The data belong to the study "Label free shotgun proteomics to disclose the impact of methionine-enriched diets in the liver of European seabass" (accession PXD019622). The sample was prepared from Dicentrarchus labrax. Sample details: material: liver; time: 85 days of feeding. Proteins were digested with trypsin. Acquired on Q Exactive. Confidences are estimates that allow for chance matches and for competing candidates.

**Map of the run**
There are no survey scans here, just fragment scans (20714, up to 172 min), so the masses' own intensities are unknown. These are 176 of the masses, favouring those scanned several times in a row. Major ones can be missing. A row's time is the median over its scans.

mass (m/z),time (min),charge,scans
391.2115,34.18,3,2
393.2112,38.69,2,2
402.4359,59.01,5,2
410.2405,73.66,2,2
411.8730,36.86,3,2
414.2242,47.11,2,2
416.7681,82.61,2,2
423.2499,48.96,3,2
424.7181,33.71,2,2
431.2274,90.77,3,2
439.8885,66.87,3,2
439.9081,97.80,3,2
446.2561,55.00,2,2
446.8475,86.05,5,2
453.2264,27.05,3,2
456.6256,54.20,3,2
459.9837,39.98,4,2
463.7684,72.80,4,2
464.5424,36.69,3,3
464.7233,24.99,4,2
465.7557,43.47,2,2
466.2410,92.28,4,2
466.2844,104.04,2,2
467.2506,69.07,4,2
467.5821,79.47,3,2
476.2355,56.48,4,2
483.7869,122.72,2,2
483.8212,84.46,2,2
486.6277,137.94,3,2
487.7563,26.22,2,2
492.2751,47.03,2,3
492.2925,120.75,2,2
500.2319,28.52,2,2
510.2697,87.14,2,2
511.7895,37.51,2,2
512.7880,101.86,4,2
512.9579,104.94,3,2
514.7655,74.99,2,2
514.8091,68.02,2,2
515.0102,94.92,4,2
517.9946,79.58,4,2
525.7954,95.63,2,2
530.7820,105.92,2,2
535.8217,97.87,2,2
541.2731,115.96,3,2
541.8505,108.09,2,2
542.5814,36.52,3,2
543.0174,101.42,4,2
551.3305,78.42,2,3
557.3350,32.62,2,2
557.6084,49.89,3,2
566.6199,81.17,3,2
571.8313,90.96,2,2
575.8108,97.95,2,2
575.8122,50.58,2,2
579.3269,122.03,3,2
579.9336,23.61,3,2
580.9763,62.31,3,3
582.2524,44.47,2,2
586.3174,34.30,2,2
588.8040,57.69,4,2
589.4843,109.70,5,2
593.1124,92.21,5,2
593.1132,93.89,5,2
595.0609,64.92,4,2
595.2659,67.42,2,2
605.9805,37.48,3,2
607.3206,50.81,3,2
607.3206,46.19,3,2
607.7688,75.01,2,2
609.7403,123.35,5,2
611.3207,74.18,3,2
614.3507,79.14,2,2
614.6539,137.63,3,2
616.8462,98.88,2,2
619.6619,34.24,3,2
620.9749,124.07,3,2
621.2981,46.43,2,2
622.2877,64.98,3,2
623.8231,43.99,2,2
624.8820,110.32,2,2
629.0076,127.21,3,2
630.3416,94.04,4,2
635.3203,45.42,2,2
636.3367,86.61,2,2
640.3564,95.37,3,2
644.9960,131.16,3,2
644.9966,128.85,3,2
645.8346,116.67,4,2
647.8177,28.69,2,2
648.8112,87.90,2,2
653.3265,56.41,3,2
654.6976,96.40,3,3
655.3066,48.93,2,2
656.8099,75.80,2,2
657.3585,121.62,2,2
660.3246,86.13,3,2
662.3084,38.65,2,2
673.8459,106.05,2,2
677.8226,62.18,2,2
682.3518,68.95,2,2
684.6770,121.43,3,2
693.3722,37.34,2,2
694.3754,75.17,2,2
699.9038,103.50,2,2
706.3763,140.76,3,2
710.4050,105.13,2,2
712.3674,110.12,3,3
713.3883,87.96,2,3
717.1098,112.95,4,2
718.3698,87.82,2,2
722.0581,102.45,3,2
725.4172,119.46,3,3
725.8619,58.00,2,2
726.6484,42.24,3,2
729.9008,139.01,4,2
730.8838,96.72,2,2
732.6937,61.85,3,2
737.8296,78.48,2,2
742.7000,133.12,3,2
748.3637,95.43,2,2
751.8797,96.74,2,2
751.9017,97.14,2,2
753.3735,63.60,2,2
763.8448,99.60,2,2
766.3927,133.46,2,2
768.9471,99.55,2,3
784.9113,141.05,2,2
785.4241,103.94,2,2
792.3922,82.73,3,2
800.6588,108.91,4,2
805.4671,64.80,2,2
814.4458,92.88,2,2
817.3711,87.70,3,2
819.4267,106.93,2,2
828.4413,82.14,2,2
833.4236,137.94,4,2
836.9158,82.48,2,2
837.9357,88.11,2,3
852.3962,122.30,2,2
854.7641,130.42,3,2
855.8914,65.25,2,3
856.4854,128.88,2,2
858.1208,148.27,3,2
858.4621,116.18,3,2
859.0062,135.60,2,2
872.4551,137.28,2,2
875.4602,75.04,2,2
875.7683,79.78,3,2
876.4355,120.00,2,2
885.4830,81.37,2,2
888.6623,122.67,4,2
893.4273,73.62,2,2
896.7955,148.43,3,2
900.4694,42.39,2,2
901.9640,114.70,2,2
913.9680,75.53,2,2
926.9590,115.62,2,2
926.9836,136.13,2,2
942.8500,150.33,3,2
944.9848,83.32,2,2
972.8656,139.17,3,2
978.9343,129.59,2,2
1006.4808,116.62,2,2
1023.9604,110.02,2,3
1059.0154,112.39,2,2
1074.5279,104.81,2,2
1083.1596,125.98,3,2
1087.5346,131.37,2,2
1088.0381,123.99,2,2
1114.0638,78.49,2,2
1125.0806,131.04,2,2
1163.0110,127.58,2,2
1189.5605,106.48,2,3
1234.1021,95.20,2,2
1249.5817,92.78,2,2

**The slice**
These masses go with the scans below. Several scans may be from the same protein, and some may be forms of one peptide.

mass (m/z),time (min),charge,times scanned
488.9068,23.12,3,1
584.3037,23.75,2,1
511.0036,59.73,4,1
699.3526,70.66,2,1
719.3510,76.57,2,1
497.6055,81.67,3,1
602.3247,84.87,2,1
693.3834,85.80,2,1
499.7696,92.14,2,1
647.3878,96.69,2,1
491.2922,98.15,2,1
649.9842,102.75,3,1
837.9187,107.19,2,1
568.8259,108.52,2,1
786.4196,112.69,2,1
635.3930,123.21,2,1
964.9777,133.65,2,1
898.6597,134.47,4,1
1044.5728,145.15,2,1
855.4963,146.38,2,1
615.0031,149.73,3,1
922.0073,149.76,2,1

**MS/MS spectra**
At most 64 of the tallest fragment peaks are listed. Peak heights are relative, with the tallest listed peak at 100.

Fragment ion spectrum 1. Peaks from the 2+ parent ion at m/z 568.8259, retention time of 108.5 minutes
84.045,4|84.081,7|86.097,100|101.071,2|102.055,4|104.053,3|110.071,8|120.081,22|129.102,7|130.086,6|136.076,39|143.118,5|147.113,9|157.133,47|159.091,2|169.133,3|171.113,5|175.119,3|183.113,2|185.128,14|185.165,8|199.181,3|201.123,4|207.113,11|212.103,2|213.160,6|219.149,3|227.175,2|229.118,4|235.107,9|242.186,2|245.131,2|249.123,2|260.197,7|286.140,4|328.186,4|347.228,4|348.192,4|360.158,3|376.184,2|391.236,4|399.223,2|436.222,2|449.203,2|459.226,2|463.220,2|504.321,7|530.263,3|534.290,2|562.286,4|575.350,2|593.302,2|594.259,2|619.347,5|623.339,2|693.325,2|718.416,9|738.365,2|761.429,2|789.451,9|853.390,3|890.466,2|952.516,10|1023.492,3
Possible identities: {"AIYAVDLMLK": "strong"}
Protein: Tubulin tyrosine ligase-like family, member 12 (ttll12, A0A8C4GVS1)
Assigned peaks:
86.097	Imm-L/I
157.133	a2
136.076	Imm-Y
185.128	b2
207.113	internal-YA-CO
952.516	y8
718.416	y6
235.107	internal-YA
789.451	y7
147.113	y1
260.197	y2
84.081	Imm-K-NH3
129.102	y1-H2O
504.321	y4
130.086	y1-NH3
619.347	y5
171.113	internal-AV
143.118	internal-AV-CO
348.192	b3
201.123	internal-DL-CO
391.236	y3
286.140	internal-AVD
229.118	internal-DL
328.186	internal-VDL
104.053	Imm-M
360.158	internal-DLM
399.223	internal-AVDL
242.186	y2-H2O
449.203	internal-YAVD
459.226	internal-VDLM
245.131	internal-LM

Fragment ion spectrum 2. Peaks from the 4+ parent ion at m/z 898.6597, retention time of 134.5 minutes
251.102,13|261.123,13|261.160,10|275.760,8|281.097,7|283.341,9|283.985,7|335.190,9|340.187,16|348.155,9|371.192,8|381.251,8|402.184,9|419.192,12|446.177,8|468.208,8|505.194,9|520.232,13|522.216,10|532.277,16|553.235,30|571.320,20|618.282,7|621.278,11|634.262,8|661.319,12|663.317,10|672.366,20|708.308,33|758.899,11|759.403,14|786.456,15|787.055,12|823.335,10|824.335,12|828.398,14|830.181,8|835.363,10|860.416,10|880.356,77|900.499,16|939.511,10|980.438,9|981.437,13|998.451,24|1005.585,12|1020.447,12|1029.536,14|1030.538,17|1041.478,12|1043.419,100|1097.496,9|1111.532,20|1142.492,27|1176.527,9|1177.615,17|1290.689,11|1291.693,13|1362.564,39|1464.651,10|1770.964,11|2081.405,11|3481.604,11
Possible identities: {"EAGQNALADAGIPYSAIEQAC[+57.0215]VGYVYGDSTC[+57.0215]GQR": "strong"}
Protein: Sterol carrier protein 2 (scp2a, A0A8P4K8Q8)
Assigned peaks:
1043.419	y9
880.356	y8
1362.564	y12
708.308	y6
553.235	b6-H2O
1142.492	y10
998.451	b11
1111.532	b12
532.277	internal-PYSAI
251.102	internal-YS
261.123	internal-PY
981.437	b11-NH3
520.232	y4
419.192	internal-PYSA
661.319	internal-PYSAIE
621.278	y5
522.216	y9++
823.335	y7
348.155	internal-PYS
980.438	b11-H2O
371.192	internal-IEQ

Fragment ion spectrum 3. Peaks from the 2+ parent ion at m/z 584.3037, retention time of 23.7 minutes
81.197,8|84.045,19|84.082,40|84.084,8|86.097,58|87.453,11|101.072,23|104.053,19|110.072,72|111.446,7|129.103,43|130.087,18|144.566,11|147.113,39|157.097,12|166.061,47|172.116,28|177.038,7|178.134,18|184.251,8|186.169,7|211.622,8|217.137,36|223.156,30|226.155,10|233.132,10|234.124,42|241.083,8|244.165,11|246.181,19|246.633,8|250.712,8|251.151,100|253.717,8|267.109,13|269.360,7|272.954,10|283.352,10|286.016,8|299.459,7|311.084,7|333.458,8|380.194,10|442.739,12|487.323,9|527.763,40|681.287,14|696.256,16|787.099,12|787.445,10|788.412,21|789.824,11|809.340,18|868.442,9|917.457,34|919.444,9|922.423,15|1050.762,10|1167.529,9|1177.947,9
Possible identities: {"LHEDGEQLVK": "very strong"}
Protein: Sterol carrier protein 2 (scp2a, A0A8P4K8Q8)
Assigned peaks:
251.151	b2
110.072	Imm-H
86.097	Imm-L/I
129.103	y1-H2O
527.763	y9++
84.082	Imm-K-NH3
147.113	y1
917.457	y8
223.156	a2
101.072	Imm-Q
788.412	y7
84.045	Imm-E-H2O
246.181	y2
130.087	y1-NH3
809.340	b7
922.423	b8
681.287	b6
267.109	internal-HE
380.194	b3
487.323	y4

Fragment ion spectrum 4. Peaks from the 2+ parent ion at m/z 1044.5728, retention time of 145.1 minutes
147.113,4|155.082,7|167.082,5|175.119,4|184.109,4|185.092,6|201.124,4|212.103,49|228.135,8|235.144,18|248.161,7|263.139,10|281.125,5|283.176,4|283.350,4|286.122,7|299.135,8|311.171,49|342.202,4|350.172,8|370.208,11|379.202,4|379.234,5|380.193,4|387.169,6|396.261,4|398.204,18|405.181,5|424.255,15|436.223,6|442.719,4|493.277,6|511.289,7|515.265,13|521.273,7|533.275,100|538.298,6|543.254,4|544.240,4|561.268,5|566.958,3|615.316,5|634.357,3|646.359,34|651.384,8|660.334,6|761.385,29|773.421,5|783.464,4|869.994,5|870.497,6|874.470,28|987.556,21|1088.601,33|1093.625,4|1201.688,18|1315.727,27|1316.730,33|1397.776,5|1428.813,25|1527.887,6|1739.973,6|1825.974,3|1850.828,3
Possible identities: {"VYSPNVLNLTLIDLPGMTK": "very strong"}
Protein: a variant or close relative of Dynamin-2 (dnm2a, A0A8C4EHF6)
Assigned peaks:
533.275	y5
311.171	internal-PNV
212.103	internal-PN
646.359	y6
1088.601	y10
1316.730	y12 isotope
761.385	y7
874.470	y8
1315.727	y12
1428.813	y13
987.556	y9
235.144	a2
1201.688	y11
398.204	internal-SPNV
424.255	internal-PNVL
515.265	y5-H2O
263.139	b2
228.135	internal-LN
651.384	internal-PNVLNL
350.172	b3
299.135	internal-SPN
248.161	y2
155.082	internal-PG
286.122	internal-PGM
185.092	internal-SP
660.334	b6
538.298	internal-PNVLN
436.223	y4
1527.887	y14
387.169	internal-PGMT
870.497	y16++ isotope
281.125	internal-SPN-H2O
167.082	internal-SP-H2O
561.268	b5
869.994	y16++
773.421	b7
379.202	y3
147.113	y1
544.240	b5-NH3
184.109	internal-PN-CO
342.202	internal-LID
543.254	b5-H2O

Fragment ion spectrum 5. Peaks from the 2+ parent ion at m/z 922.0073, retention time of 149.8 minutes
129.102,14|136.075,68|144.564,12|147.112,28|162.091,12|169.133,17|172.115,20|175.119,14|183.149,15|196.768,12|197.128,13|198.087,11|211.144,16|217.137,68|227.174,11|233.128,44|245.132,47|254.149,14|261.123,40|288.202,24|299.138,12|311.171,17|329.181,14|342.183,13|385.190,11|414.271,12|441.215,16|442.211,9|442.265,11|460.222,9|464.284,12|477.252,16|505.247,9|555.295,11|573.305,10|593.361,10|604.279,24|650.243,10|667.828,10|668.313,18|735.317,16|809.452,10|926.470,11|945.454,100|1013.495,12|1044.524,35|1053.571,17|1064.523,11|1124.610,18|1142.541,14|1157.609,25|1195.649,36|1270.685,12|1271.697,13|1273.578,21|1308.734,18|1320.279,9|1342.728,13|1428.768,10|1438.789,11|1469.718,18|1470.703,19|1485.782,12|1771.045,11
Possible identities: {"MLLGSAILVPLMYYMK": "strong"}
Protein: Cytochrome c1, heme protein, mitochondrial (LOC127371142, A0A8C4ENC9)
Assigned peaks:
945.454	y7
136.075	Imm-Y
217.137	a2
245.132	b2
1044.524	y8
147.112	y1
1157.609	y9
604.279	y4
668.313	internal-PLMYY
169.133	internal-VP-CO
735.317	y5
441.215	y3
211.144	internal-PL
183.149	internal-PL-CO
129.102	y1-H2O
329.181	internal-LGSA
1271.697	y10 isotope
342.183	internal-PLM
197.128	internal-VP
1485.782	y13
1270.685	y10
555.295	b6-H2O
227.174	internal-LL
1428.768	y12
573.305	b6
505.247	internal-PLMY

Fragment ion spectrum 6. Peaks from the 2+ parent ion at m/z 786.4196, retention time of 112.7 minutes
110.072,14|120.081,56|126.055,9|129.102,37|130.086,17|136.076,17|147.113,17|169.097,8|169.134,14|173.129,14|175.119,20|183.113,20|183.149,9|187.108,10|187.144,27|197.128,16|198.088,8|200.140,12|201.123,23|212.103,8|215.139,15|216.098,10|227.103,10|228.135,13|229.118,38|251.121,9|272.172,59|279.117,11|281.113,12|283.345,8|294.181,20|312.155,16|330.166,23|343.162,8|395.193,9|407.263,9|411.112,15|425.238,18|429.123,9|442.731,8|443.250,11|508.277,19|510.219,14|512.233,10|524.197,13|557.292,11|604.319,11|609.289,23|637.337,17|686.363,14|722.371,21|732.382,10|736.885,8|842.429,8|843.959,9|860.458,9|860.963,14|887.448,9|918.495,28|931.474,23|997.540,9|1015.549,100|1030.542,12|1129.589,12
Possible identities: {"LDLTNPPAEDVIFK": "strong", "LDTLNPPAEDVIFK": "very weak"}
These differ by one swap of neighbours.
Protein: EBNA1 binding protein 2 (ebna1bp2, A0A8P4G2Z9)
Assigned peaks (best match):
1015.549	y9
120.081	Imm-F
229.118	b2
129.102	y1-H2O
918.495	y8
330.166	internal-DLT
201.123	a2
609.289	internal-PPAEDV
294.181	y2
508.277	y9++
425.238	b4-H2O
147.113	y1
130.086	y1-NH3
312.155	internal-DLT-H2O
510.219	internal-PPAED
1129.589	y10
557.292	b5
443.250	b4
512.233	internal-PAEDV
395.193	internal-PPAE
407.263	y3
997.540	y9-H2O

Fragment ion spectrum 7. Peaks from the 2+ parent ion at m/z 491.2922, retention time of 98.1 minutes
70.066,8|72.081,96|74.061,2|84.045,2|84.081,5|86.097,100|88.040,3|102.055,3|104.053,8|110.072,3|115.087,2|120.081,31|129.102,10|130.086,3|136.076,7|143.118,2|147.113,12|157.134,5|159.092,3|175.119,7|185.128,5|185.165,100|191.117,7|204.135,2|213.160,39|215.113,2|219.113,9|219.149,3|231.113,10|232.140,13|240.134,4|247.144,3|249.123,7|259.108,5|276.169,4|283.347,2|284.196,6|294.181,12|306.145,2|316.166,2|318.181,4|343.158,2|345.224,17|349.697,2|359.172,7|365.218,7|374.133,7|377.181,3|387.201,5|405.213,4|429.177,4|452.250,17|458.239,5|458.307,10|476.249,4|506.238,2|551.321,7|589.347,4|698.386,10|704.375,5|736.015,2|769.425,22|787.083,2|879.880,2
Possible identities: {"VLAFVSAFK": "very strong"}
Protein: Interferon-induced protein with tetratricopeptide repeats 1-like (A0A8C4E7B8)
Assigned peaks:
86.097	Imm-L/I
185.165	a2
72.081	Imm-V
213.160	b2
120.081	Imm-F
769.425	y7
452.250	y4
294.181	y2
147.113	y1
698.386	y6
129.102	y1-H2O
219.113	internal-AF
551.321	y5
191.117	internal-AF-CO
365.218	y3
284.196	b3
84.081	Imm-K-NH3
157.134	internal-LA-CO
185.128	internal-LA
405.213	internal-AFVS
318.181	internal-AFV
276.169	y2-H2O
130.086	y1-NH3
247.144	internal-FV
219.149	internal-FV-CO
349.697	y6++
306.145	internal-SAF

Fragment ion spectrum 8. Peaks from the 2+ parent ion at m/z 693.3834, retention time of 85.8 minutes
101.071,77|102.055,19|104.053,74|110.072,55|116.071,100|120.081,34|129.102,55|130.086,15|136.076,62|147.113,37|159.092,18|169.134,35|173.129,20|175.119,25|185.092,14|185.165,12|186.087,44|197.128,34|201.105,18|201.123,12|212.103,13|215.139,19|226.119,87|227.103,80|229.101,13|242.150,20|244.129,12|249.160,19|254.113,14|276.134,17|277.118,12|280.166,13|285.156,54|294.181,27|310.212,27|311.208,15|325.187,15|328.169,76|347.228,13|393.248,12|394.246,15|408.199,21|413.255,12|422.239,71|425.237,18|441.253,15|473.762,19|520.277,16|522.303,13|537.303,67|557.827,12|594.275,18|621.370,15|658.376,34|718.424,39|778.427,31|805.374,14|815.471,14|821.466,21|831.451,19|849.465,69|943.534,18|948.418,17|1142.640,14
Possible identities: {"MPVITVHAPPVQP": "very strong"}
Protein: Membrane-spanning 4-domains subfamily A member 4A (LOC127379232, A0A8P4FVJ7)
Assigned peaks:
116.071	y1
226.119	y2-H2O
227.103	y2-NH3
101.071	Imm-Q
328.169	b3
104.053	Imm-M
422.239	y4-H2O
849.465	b8
537.303	y5
110.072	Imm-H
778.427	b7
294.181	internal-PPV
310.212	internal-PVI
821.466	a8
831.451	b8-H2O
473.762	b9++
201.105	a2
425.237	b8++
520.277	y5-NH3
325.187	y3-H2O
441.253	b4
1142.640	b11
229.101	b2
413.255	a4
244.129	y2

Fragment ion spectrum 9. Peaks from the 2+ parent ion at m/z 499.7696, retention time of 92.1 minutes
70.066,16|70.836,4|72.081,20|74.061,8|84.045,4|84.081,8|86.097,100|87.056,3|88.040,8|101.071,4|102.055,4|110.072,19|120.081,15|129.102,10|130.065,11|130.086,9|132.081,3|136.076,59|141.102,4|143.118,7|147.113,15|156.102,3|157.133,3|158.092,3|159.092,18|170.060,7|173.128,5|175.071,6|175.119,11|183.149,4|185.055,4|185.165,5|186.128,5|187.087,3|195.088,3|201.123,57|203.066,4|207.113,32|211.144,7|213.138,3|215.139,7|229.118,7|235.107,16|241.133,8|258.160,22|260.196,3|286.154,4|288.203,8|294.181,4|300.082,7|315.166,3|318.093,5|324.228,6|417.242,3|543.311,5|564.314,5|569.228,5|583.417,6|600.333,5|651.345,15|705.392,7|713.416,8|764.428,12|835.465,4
Possible identities: {"YALSFELR": "very strong"}
Protein: Phospholipid-transporting ATPase (atp8a2, A0A8C4EJH2)
Assigned peaks:
86.097	Imm-L/I
136.076	Imm-Y
201.123	internal-LS
207.113	a2
235.107	b2
651.345	y5
120.081	Imm-F
764.428	y6
175.119	y1
288.203	y2
564.314	y4
173.128	internal-LS-CO
84.045	Imm-E-H2O
835.465	y7
102.055	Imm-E
417.242	y3
158.092	y1-NH3

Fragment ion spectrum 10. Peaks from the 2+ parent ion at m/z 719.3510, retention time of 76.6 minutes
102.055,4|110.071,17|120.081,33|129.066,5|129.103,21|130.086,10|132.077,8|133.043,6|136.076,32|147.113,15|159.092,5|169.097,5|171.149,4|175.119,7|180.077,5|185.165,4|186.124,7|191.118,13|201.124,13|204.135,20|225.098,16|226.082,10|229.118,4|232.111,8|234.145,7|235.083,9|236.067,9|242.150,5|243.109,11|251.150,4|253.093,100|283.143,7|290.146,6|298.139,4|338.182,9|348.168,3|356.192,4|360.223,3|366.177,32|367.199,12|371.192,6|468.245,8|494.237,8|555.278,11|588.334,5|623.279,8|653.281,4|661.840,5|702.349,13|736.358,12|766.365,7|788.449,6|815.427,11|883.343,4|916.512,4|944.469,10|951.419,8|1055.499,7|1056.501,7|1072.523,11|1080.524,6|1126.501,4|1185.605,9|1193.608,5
Possible identities: {"DHIQEIFSTYGK": "very strong"}
Protein: RRM domain-containing protein (LOC127357173, A0A8P4G7N2)
Assigned peaks:
253.093	b2
120.081	Imm-F
136.076	Imm-Y
366.177	b3
129.103	y1-H2O
204.135	y2
110.071	Imm-H
225.098	a2
147.113	y1
702.349	y6
367.199	y3
736.358	b6
555.278	y5
815.427	y7
1072.523	y9
944.469	y8
130.086	y1-NH3
235.083	b2-H2O
1185.605	y10
338.182	a3
623.279	b5
468.245	y4
494.237	b4
1056.501	y9-NH3 isotope
186.124	y2-H2O
1055.499	y9-NH3
371.192	internal-IQE
661.840	y11++
242.150	internal-IQ
102.055	Imm-E
251.150	internal-HI
348.168	b3-H2O

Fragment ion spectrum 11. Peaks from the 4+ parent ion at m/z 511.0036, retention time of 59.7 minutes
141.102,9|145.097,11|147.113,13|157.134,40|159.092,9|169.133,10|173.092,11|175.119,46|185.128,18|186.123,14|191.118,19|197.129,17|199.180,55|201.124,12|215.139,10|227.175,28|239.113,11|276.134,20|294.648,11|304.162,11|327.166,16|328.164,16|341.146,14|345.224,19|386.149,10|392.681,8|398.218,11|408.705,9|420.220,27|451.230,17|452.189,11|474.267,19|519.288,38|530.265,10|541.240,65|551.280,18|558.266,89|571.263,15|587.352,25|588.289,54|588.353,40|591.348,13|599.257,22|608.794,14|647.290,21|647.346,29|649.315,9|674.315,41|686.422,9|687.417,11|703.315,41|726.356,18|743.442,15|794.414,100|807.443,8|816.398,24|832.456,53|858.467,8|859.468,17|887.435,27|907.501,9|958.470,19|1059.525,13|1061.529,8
Possible identities: {"KWENPAQQTAALDHFER": "very strong"}
Protein: cAMP-dependent protein kinase catalytic subunit alpha (prkacaa, A0A8C4DW79)
Assigned peaks:
558.266	b4
541.240	b4-NH3
588.289	y4
175.119	y1
703.315	y5
887.435	y7
816.398	y6
958.470	y8
726.356	b6
451.230	y3
328.164	b5++
571.263	y4-NH3
341.146	internal-ENP
1059.525	y9
294.648	y4++
304.162	y2
530.265	y9++
408.705	y6++
649.315	y11-H2O++
159.092	Imm-W

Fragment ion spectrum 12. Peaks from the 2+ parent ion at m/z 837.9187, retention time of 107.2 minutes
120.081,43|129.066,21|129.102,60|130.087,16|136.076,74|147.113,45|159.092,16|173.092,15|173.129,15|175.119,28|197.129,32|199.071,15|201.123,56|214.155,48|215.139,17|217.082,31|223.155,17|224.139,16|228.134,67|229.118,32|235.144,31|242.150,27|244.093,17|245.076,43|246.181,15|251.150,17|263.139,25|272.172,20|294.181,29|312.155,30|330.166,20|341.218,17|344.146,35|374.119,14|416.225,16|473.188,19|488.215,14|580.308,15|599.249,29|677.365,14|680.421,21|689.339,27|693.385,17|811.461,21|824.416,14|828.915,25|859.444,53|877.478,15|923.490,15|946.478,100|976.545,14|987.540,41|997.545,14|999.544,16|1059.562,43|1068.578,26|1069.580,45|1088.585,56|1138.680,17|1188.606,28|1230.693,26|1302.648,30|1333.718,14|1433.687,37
Possible identities: {"QLMNELSGLC[+57.0215]LGSPR": "very strong"}
Protein: N-acetylneuraminate lyase (npl, A0A8C4FB75)
Assigned peaks:
946.478	y9
859.444	y8
214.155	a2
1059.562	y10
1433.687	y13
1302.648	y12
312.155	internal-ELS-H2O
599.249	b5-NH3
175.119	y1
1188.606	y11
689.339	y6
242.150	b2
828.915	precursor-H2O++
330.166	internal-ELS
272.172	y2
416.225	y4
224.139	b2-H2O
488.215	internal-LMNE

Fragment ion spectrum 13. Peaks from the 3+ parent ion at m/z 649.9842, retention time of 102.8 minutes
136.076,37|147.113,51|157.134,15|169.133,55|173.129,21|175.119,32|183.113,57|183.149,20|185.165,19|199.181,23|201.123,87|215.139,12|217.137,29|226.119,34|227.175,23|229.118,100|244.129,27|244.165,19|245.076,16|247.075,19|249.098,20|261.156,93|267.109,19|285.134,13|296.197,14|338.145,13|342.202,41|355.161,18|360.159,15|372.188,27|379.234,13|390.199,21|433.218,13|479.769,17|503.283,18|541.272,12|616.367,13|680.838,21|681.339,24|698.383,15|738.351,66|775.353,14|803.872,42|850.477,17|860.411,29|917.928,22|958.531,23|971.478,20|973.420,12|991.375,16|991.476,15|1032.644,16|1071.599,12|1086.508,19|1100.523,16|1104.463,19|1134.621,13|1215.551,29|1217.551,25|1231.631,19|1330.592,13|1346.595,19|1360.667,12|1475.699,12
Possible identities: {"LDLMDEGTDARDILENK": "very strong"}
Protein: a variant or close relative of Dynamin-2 (dnm2a, A0A8C4EHF6)
Assigned peaks:
229.118	b2
261.156	y2
201.123	a2
738.351	y13++
147.113	y1
803.872	y14++
342.202	b3
860.411	y15++
244.129	y2-NH3
372.188	y3-H2O
1217.551	b11
681.339	y12++ isotope
958.531	y8
199.181	internal-IL-CO
227.175	internal-IL
917.928	y16++
680.838	y12++
390.199	y3
1231.631	y11
247.075	internal-MD
503.283	y4
479.769	y8++
245.076	internal-DE
360.159	internal-DLM
616.367	y5
1360.667	y12
1475.699	y13

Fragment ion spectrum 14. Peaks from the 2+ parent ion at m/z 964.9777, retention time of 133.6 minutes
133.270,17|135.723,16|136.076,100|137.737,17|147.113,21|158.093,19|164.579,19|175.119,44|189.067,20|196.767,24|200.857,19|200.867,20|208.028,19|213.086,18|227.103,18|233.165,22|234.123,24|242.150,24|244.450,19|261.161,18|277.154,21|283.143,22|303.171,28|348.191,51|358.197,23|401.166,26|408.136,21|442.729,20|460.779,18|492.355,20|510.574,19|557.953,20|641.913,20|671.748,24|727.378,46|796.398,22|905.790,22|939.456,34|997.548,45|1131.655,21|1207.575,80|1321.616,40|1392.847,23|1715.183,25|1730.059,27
Possible identities: {"LAYLFNPGNPDIFYER": "strong"}
Protein: Conserved oligomeric Golgi complex subunit 2 (A0A8P4G6A3)
Assigned peaks:
136.076	Imm-Y
1207.575	y10
348.191	b3
727.378	y5
175.119	y1
1321.616	y11
939.456	y7
158.093	y1-NH3

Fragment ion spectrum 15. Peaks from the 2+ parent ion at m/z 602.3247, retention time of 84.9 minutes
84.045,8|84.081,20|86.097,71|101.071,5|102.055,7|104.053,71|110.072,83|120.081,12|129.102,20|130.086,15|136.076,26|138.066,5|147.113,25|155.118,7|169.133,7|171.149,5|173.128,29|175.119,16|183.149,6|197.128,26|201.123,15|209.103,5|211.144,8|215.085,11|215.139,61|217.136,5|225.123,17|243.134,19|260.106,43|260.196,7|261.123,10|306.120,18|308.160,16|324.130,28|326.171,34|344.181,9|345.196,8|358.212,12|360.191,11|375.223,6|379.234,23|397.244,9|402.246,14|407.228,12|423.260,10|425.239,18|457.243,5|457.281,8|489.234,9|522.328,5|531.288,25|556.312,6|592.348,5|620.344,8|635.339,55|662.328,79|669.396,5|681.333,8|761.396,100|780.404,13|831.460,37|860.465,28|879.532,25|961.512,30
Possible identities: {"ELTVVMENLR": "very strong"}
Protein: Adipocyte plasma membrane-associated protein (apmap, A0A8C4H7L1)
Assigned peaks:
761.396	y6
662.328	y5
86.097	Imm-L/I
104.053	Imm-M
215.139	a2
326.171	b3-H2O
961.512	y8
173.128	internal-TV-CO
860.465	y7
531.288	y4
243.134	b2
425.239	b4-H2O
225.123	b2-H2O
175.119	y1
201.123	internal-TV
402.246	y3
344.181	b3
84.045	Imm-E-H2O
102.055	a1

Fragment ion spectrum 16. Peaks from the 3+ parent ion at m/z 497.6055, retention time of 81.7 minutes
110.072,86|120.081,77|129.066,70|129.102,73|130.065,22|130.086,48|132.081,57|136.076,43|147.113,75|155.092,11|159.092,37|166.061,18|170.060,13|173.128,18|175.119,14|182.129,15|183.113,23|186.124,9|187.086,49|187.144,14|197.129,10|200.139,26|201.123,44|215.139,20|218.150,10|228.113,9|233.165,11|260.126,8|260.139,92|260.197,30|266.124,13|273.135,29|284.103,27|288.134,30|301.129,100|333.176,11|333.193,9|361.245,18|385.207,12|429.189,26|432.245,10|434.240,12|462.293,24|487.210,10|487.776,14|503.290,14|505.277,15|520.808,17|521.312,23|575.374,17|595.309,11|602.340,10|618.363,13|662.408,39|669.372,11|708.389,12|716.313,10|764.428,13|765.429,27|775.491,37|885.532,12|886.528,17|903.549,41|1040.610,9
Possible identities: {"TWYHQLSLTTLK": "very strong"}
Protein: Synaptic vesicle membrane protein VAT-1 homolog (VAT1, E6ZHC8)
Assigned peaks:
301.129	internal-YH
260.139	a2
110.072	Imm-H
147.113	y1
129.102	y1-H2O
130.086	y1-NH3
201.123	internal-LS
136.076	Imm-Y
903.549	y8
662.408	y6
775.491	y7
159.092	Imm-W
260.197	y2
288.134	b2
273.135	internal-YH-CO
429.189	internal-YHQ
462.293	y4
183.113	internal-LS-H2O
215.139	internal-LT
173.128	internal-LS-CO
361.245	y3
575.374	y5
886.528	y8-NH3
520.808	y9++
187.144	internal-LT-CO
266.124	internal-HQ
885.532	y8-H2O
602.340	y10++
487.210	internal-WYH
716.313	b5
197.129	internal-LT-H2O
1040.610	y9
Probable second peptide in the scan: QVFLATWK, 2+, precursor 496.78. Ions: y2 333.193, y3 434.240, y4 505.277, y5 618.363, y6 765.429

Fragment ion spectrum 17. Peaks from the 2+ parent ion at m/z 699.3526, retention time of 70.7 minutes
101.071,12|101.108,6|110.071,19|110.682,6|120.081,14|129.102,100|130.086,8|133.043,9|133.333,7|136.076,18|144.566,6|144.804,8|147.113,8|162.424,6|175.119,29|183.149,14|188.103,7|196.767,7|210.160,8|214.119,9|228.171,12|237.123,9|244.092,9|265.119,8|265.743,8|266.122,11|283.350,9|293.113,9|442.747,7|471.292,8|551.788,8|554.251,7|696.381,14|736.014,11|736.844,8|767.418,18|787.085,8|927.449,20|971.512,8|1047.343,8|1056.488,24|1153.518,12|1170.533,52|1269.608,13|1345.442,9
Possible identities: {"KVNEC[+57.0215]ALNFFR": "very strong"}
Protein: NADH dehydrogenase [ubiquinone] 1 alpha subcomplex subunit 8 (ndufa8, A0A8P4KGE9)
Assigned peaks:
1170.533	y9
175.119	y1
1056.488	y8
927.449	y7
767.418	y6
120.081	Imm-F
696.381	y5
1269.608	y10
1153.518	y9-NH3
228.171	b2
133.043	Imm-C(cam)
210.160	b2-H2O
101.108	a1

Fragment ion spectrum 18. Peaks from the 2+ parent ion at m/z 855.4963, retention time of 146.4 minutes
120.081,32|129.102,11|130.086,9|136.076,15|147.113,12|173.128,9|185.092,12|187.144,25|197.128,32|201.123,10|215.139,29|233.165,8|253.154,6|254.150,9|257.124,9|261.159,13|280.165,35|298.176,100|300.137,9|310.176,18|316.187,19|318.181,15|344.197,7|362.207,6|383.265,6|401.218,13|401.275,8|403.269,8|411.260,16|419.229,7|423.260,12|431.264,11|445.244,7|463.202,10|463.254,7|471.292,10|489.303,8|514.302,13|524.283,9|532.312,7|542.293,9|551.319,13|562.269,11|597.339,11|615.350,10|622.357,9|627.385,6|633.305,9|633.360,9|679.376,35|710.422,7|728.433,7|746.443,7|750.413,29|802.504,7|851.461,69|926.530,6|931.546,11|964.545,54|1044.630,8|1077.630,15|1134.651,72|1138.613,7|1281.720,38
Possible identities: {"ITTLFGLITAGAQLYK": "very strong"}
Protein: Uncharacterized protein (A0A8P4GRV6)
Assigned peaks:
298.176	b3-H2O
1134.651	y11
851.461	y8
964.545	y9
1281.720	y12
679.376	y6
197.128	b2-H2O
120.081	Imm-F
750.413	y7
215.139	b2
187.144	a2
316.187	b3
310.176	y2
411.260	b4-H2O
1077.630	y10
318.181	internal-LFG
136.076	Imm-Y
551.319	y4
261.159	internal-LF
423.260	y3
147.113	y1
431.264	internal-LFGL
129.102	y1-H2O
615.350	b6-H2O
622.357	y5
257.124	internal-GAQ
130.086	y1-NH3
633.360	b6
233.165	internal-LF-CO
344.197	internal-TLF-H2O
463.254	internal-TTLF
728.433	b7-H2O
746.443	b7
419.229	internal-TLFG
362.207	internal-TLF

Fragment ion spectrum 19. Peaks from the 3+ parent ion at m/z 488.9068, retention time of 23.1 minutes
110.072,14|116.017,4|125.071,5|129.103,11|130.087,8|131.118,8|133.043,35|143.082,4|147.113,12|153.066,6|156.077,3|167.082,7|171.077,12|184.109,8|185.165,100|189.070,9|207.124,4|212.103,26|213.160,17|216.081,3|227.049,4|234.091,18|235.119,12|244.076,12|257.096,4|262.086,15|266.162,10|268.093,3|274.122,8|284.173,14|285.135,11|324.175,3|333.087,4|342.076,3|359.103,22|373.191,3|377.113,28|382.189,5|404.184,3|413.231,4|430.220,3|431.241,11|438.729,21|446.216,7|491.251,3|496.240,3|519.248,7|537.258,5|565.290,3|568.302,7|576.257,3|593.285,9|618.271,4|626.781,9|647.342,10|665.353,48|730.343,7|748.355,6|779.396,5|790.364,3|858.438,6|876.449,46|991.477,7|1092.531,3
Possible identities: {"VIC[+57.0215]TDPNPHFHK": "very strong"}
Protein: Methyltransferase type 11 domain-containing protein (A0A8P4K567)
Assigned peaks:
185.165	a2
665.353	y5
876.449	y7
133.043	Imm-C(cam)
377.113	internal-C[+57.0215]TD
212.103	internal-PN
359.103	internal-C[+57.0215]TD-H2O
438.729	y7++
234.091	internal-C[+57.0215]T-CO
213.160	b2
262.086	internal-C[+57.0215]T
110.072	Imm-H
284.173	y2
235.119	internal-PH
147.113	y1
244.076	internal-C[+57.0215]T-H2O
431.241	y3
285.135	internal-HF
129.103	y1-H2O
266.162	y2-H2O
593.285	internal-PNPHF
626.781	y10++
184.109	internal-PN-CO
274.122	internal-IC[+57.0215]
130.087	y1-NH3
446.216	internal-PNPH
991.477	y8
519.248	internal-PHFH
568.302	y4
730.343	internal-PNPHFH
382.189	internal-PHF
779.396	y6
413.231	y3-H2O
618.271	y10-NH3++
207.124	internal-PH-CO
1092.531	y9
430.220	y7-NH3++
496.240	y8++
373.191	b3

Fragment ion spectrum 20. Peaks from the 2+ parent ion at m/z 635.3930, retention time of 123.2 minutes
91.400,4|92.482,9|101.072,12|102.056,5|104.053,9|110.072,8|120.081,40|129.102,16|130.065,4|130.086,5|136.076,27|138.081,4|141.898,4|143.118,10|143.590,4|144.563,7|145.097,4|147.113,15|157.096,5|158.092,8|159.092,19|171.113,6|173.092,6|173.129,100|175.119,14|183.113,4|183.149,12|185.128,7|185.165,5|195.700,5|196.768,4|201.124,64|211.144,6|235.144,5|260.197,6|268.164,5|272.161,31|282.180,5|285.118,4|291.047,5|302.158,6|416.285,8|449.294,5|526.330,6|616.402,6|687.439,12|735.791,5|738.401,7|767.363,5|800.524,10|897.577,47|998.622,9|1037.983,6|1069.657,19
Possible identities: no reliable match

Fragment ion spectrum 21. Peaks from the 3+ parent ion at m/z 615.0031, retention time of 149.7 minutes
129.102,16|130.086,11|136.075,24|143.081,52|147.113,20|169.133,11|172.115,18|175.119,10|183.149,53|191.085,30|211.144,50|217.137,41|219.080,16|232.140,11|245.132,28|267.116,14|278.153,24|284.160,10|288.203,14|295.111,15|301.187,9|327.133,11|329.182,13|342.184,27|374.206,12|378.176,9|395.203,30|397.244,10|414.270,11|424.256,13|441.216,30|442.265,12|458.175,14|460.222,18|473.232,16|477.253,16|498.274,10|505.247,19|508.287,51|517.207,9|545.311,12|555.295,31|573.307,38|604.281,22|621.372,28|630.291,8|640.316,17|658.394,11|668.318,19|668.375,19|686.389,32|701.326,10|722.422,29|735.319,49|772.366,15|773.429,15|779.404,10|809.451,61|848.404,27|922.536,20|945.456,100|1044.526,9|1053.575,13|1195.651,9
Same neutral mass as scan 5, at another charge and at about the same time. Recurring here: that scan's b2, b6, y1, y3, y4, y5, y7 and y8.
Possible identities: {"MLLGSAILVPLMYYMK": "very strong"}
Protein: Cytochrome c1, heme protein, mitochondrial (LOC127371142, A0A8C4ENC9)
Assigned peaks:
945.456	y7
735.319	y5
217.137	a2
573.307	b6
686.389	b7
555.295	b6-H2O
441.216	y3
245.132	b2
342.184	internal-PLM
848.404	y6
278.153	y2
136.075	Imm-Y
604.281	y4
147.113	y1
505.247	internal-PLMY
668.375	b7-H2O
129.102	y1-H2O
473.232	y7++
458.175	internal-MYY
329.182	internal-LGSA
545.311	a6
658.394	a7
130.086	y1-NH3
1044.526	y8
Probable second peptide in the scan: SMTSGAIAAMLSTILYGR, 3+, precursor 614.99. Ions: y1 175.119, b2 219.080, y2 232.140, y3 395.203, y4 508.287, y5 621.372, y6 722.422, y7 809.451, y8 922.536, y9 1053.575, y11 1195.651

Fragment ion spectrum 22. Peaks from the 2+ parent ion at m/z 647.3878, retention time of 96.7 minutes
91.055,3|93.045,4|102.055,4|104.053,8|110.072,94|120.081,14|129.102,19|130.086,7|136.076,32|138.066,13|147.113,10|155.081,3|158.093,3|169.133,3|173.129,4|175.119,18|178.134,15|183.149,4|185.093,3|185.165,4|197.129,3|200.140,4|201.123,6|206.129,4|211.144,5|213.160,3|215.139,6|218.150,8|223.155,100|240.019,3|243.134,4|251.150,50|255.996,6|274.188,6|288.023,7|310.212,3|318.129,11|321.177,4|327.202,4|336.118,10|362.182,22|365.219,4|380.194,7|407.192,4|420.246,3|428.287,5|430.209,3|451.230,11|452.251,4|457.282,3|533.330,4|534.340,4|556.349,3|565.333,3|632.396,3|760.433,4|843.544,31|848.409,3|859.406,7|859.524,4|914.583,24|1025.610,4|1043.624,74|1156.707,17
Possible identities: {"HIEAPLVFVIR": "very strong"}
Protein: Methyltransferase type 11 domain-containing protein (A0A8P4K567)
Assigned peaks:
223.155	a2
110.072	Imm-H
1043.624	y9
251.150	b2
843.544	y7
914.583	y8
362.182	b3-H2O
175.119	y1
1156.707	y10
120.081	Imm-F
451.230	b4
380.194	b3
215.139	internal-IE-CO
211.144	internal-PL
1025.610	y9-H2O
185.165	internal-LV-CO
243.134	internal-IE
183.149	internal-PL-CO
102.055	Imm-E
534.340	y4
760.433	b7
556.349	internal-PLVFV
158.093	y1-NH3
310.212	internal-PLV
457.282	internal-PLVF
213.160	internal-LV

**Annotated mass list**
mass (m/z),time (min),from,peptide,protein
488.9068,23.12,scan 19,VIC[+57.0215]TDPNPHFHK,Methyltransferase type 11 domain-containing protein (A0A8P4K567)
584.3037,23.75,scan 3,LHEDGEQLVK,scp2a
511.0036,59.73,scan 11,KWENPAQQTAALDHFER,prkacaa
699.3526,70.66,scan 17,KVNEC[+57.0215]ALNFFR,ndufa8
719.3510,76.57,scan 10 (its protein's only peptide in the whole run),DHIQEIFSTYGK,RRM domain-containing protein (A0A8P4G7N2) (rests on one peptide)
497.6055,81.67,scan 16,TWYHQLSLTTLK,VAT1
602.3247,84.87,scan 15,ELTVVMENLR,apmap
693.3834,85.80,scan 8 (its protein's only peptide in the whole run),MPVITVHAPPVQP,Membrane-spanning 4-domains subfamily A member 4A (A0A8P4FVJ7) (rests on one peptide)
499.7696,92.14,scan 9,YALSFELR,atp8a2
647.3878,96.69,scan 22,HIEAPLVFVIR,Methyltransferase type 11 domain-containing protein (A0A8P4K567)
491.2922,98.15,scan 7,VLAFVSAFK,Interferon-induced protein with tetratricopeptide repeats 1-like (A0A8C4E7B8)
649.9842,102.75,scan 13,LDLMDEGTDARDILENK,a variant or close relative of dnm2a
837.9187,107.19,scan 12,QLMNELSGLC[+57.0215]LGSPR,npl
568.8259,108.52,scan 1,AIYAVDLMLK,ttll12
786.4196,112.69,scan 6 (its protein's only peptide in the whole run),LDLTNPPAEDVIFK,ebna1bp2 (rests on one peptide)
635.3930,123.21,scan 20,unknown,-
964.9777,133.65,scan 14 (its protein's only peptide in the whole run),LAYLFNPGNPDIFYER,Conserved oligomeric Golgi complex subunit 2 (A0A8P4G6A3) (rests on one peptide)
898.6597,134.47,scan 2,EAGQNALADAGIPYSAIEQAC[+57.0215]VGYVYGDSTC[+57.0215]GQR,scp2a
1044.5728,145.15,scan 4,VYSPNVLNLTLIDLPGMTK,a variant or close relative of dnm2a
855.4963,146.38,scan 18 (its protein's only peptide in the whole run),ITTLFGLITAGAQLYK,Uncharacterized protein (A0A8P4GRV6) (rests on one peptide)
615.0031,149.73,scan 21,MLLGSAILVPLMYYMK,"Cytochrome c1, heme protein, mitochondrial (A0A8C4ENC9)"
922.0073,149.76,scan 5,MLLGSAILVPLMYYMK,"Cytochrome c1, heme protein, mitochondrial (A0A8C4ENC9)"

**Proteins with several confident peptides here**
- Scans 2 and 3: 2 peptides of Sterol carrier protein 2 (scp2a, A0A8P4K8Q8). These scans cover residues 36-69 and 437-446 of its 547 residues.
- Scans 4 and 13: 2 peptides of Dynamin-2 (dnm2a, A0A8C4EHF6) or of its close relatives.
- Scans 19 and 22: 2 peptides of Methyltransferase type 11 domain-containing protein (A0A8P4K567). These scans cover residues 127-138 and 257-267 of its 276 residues.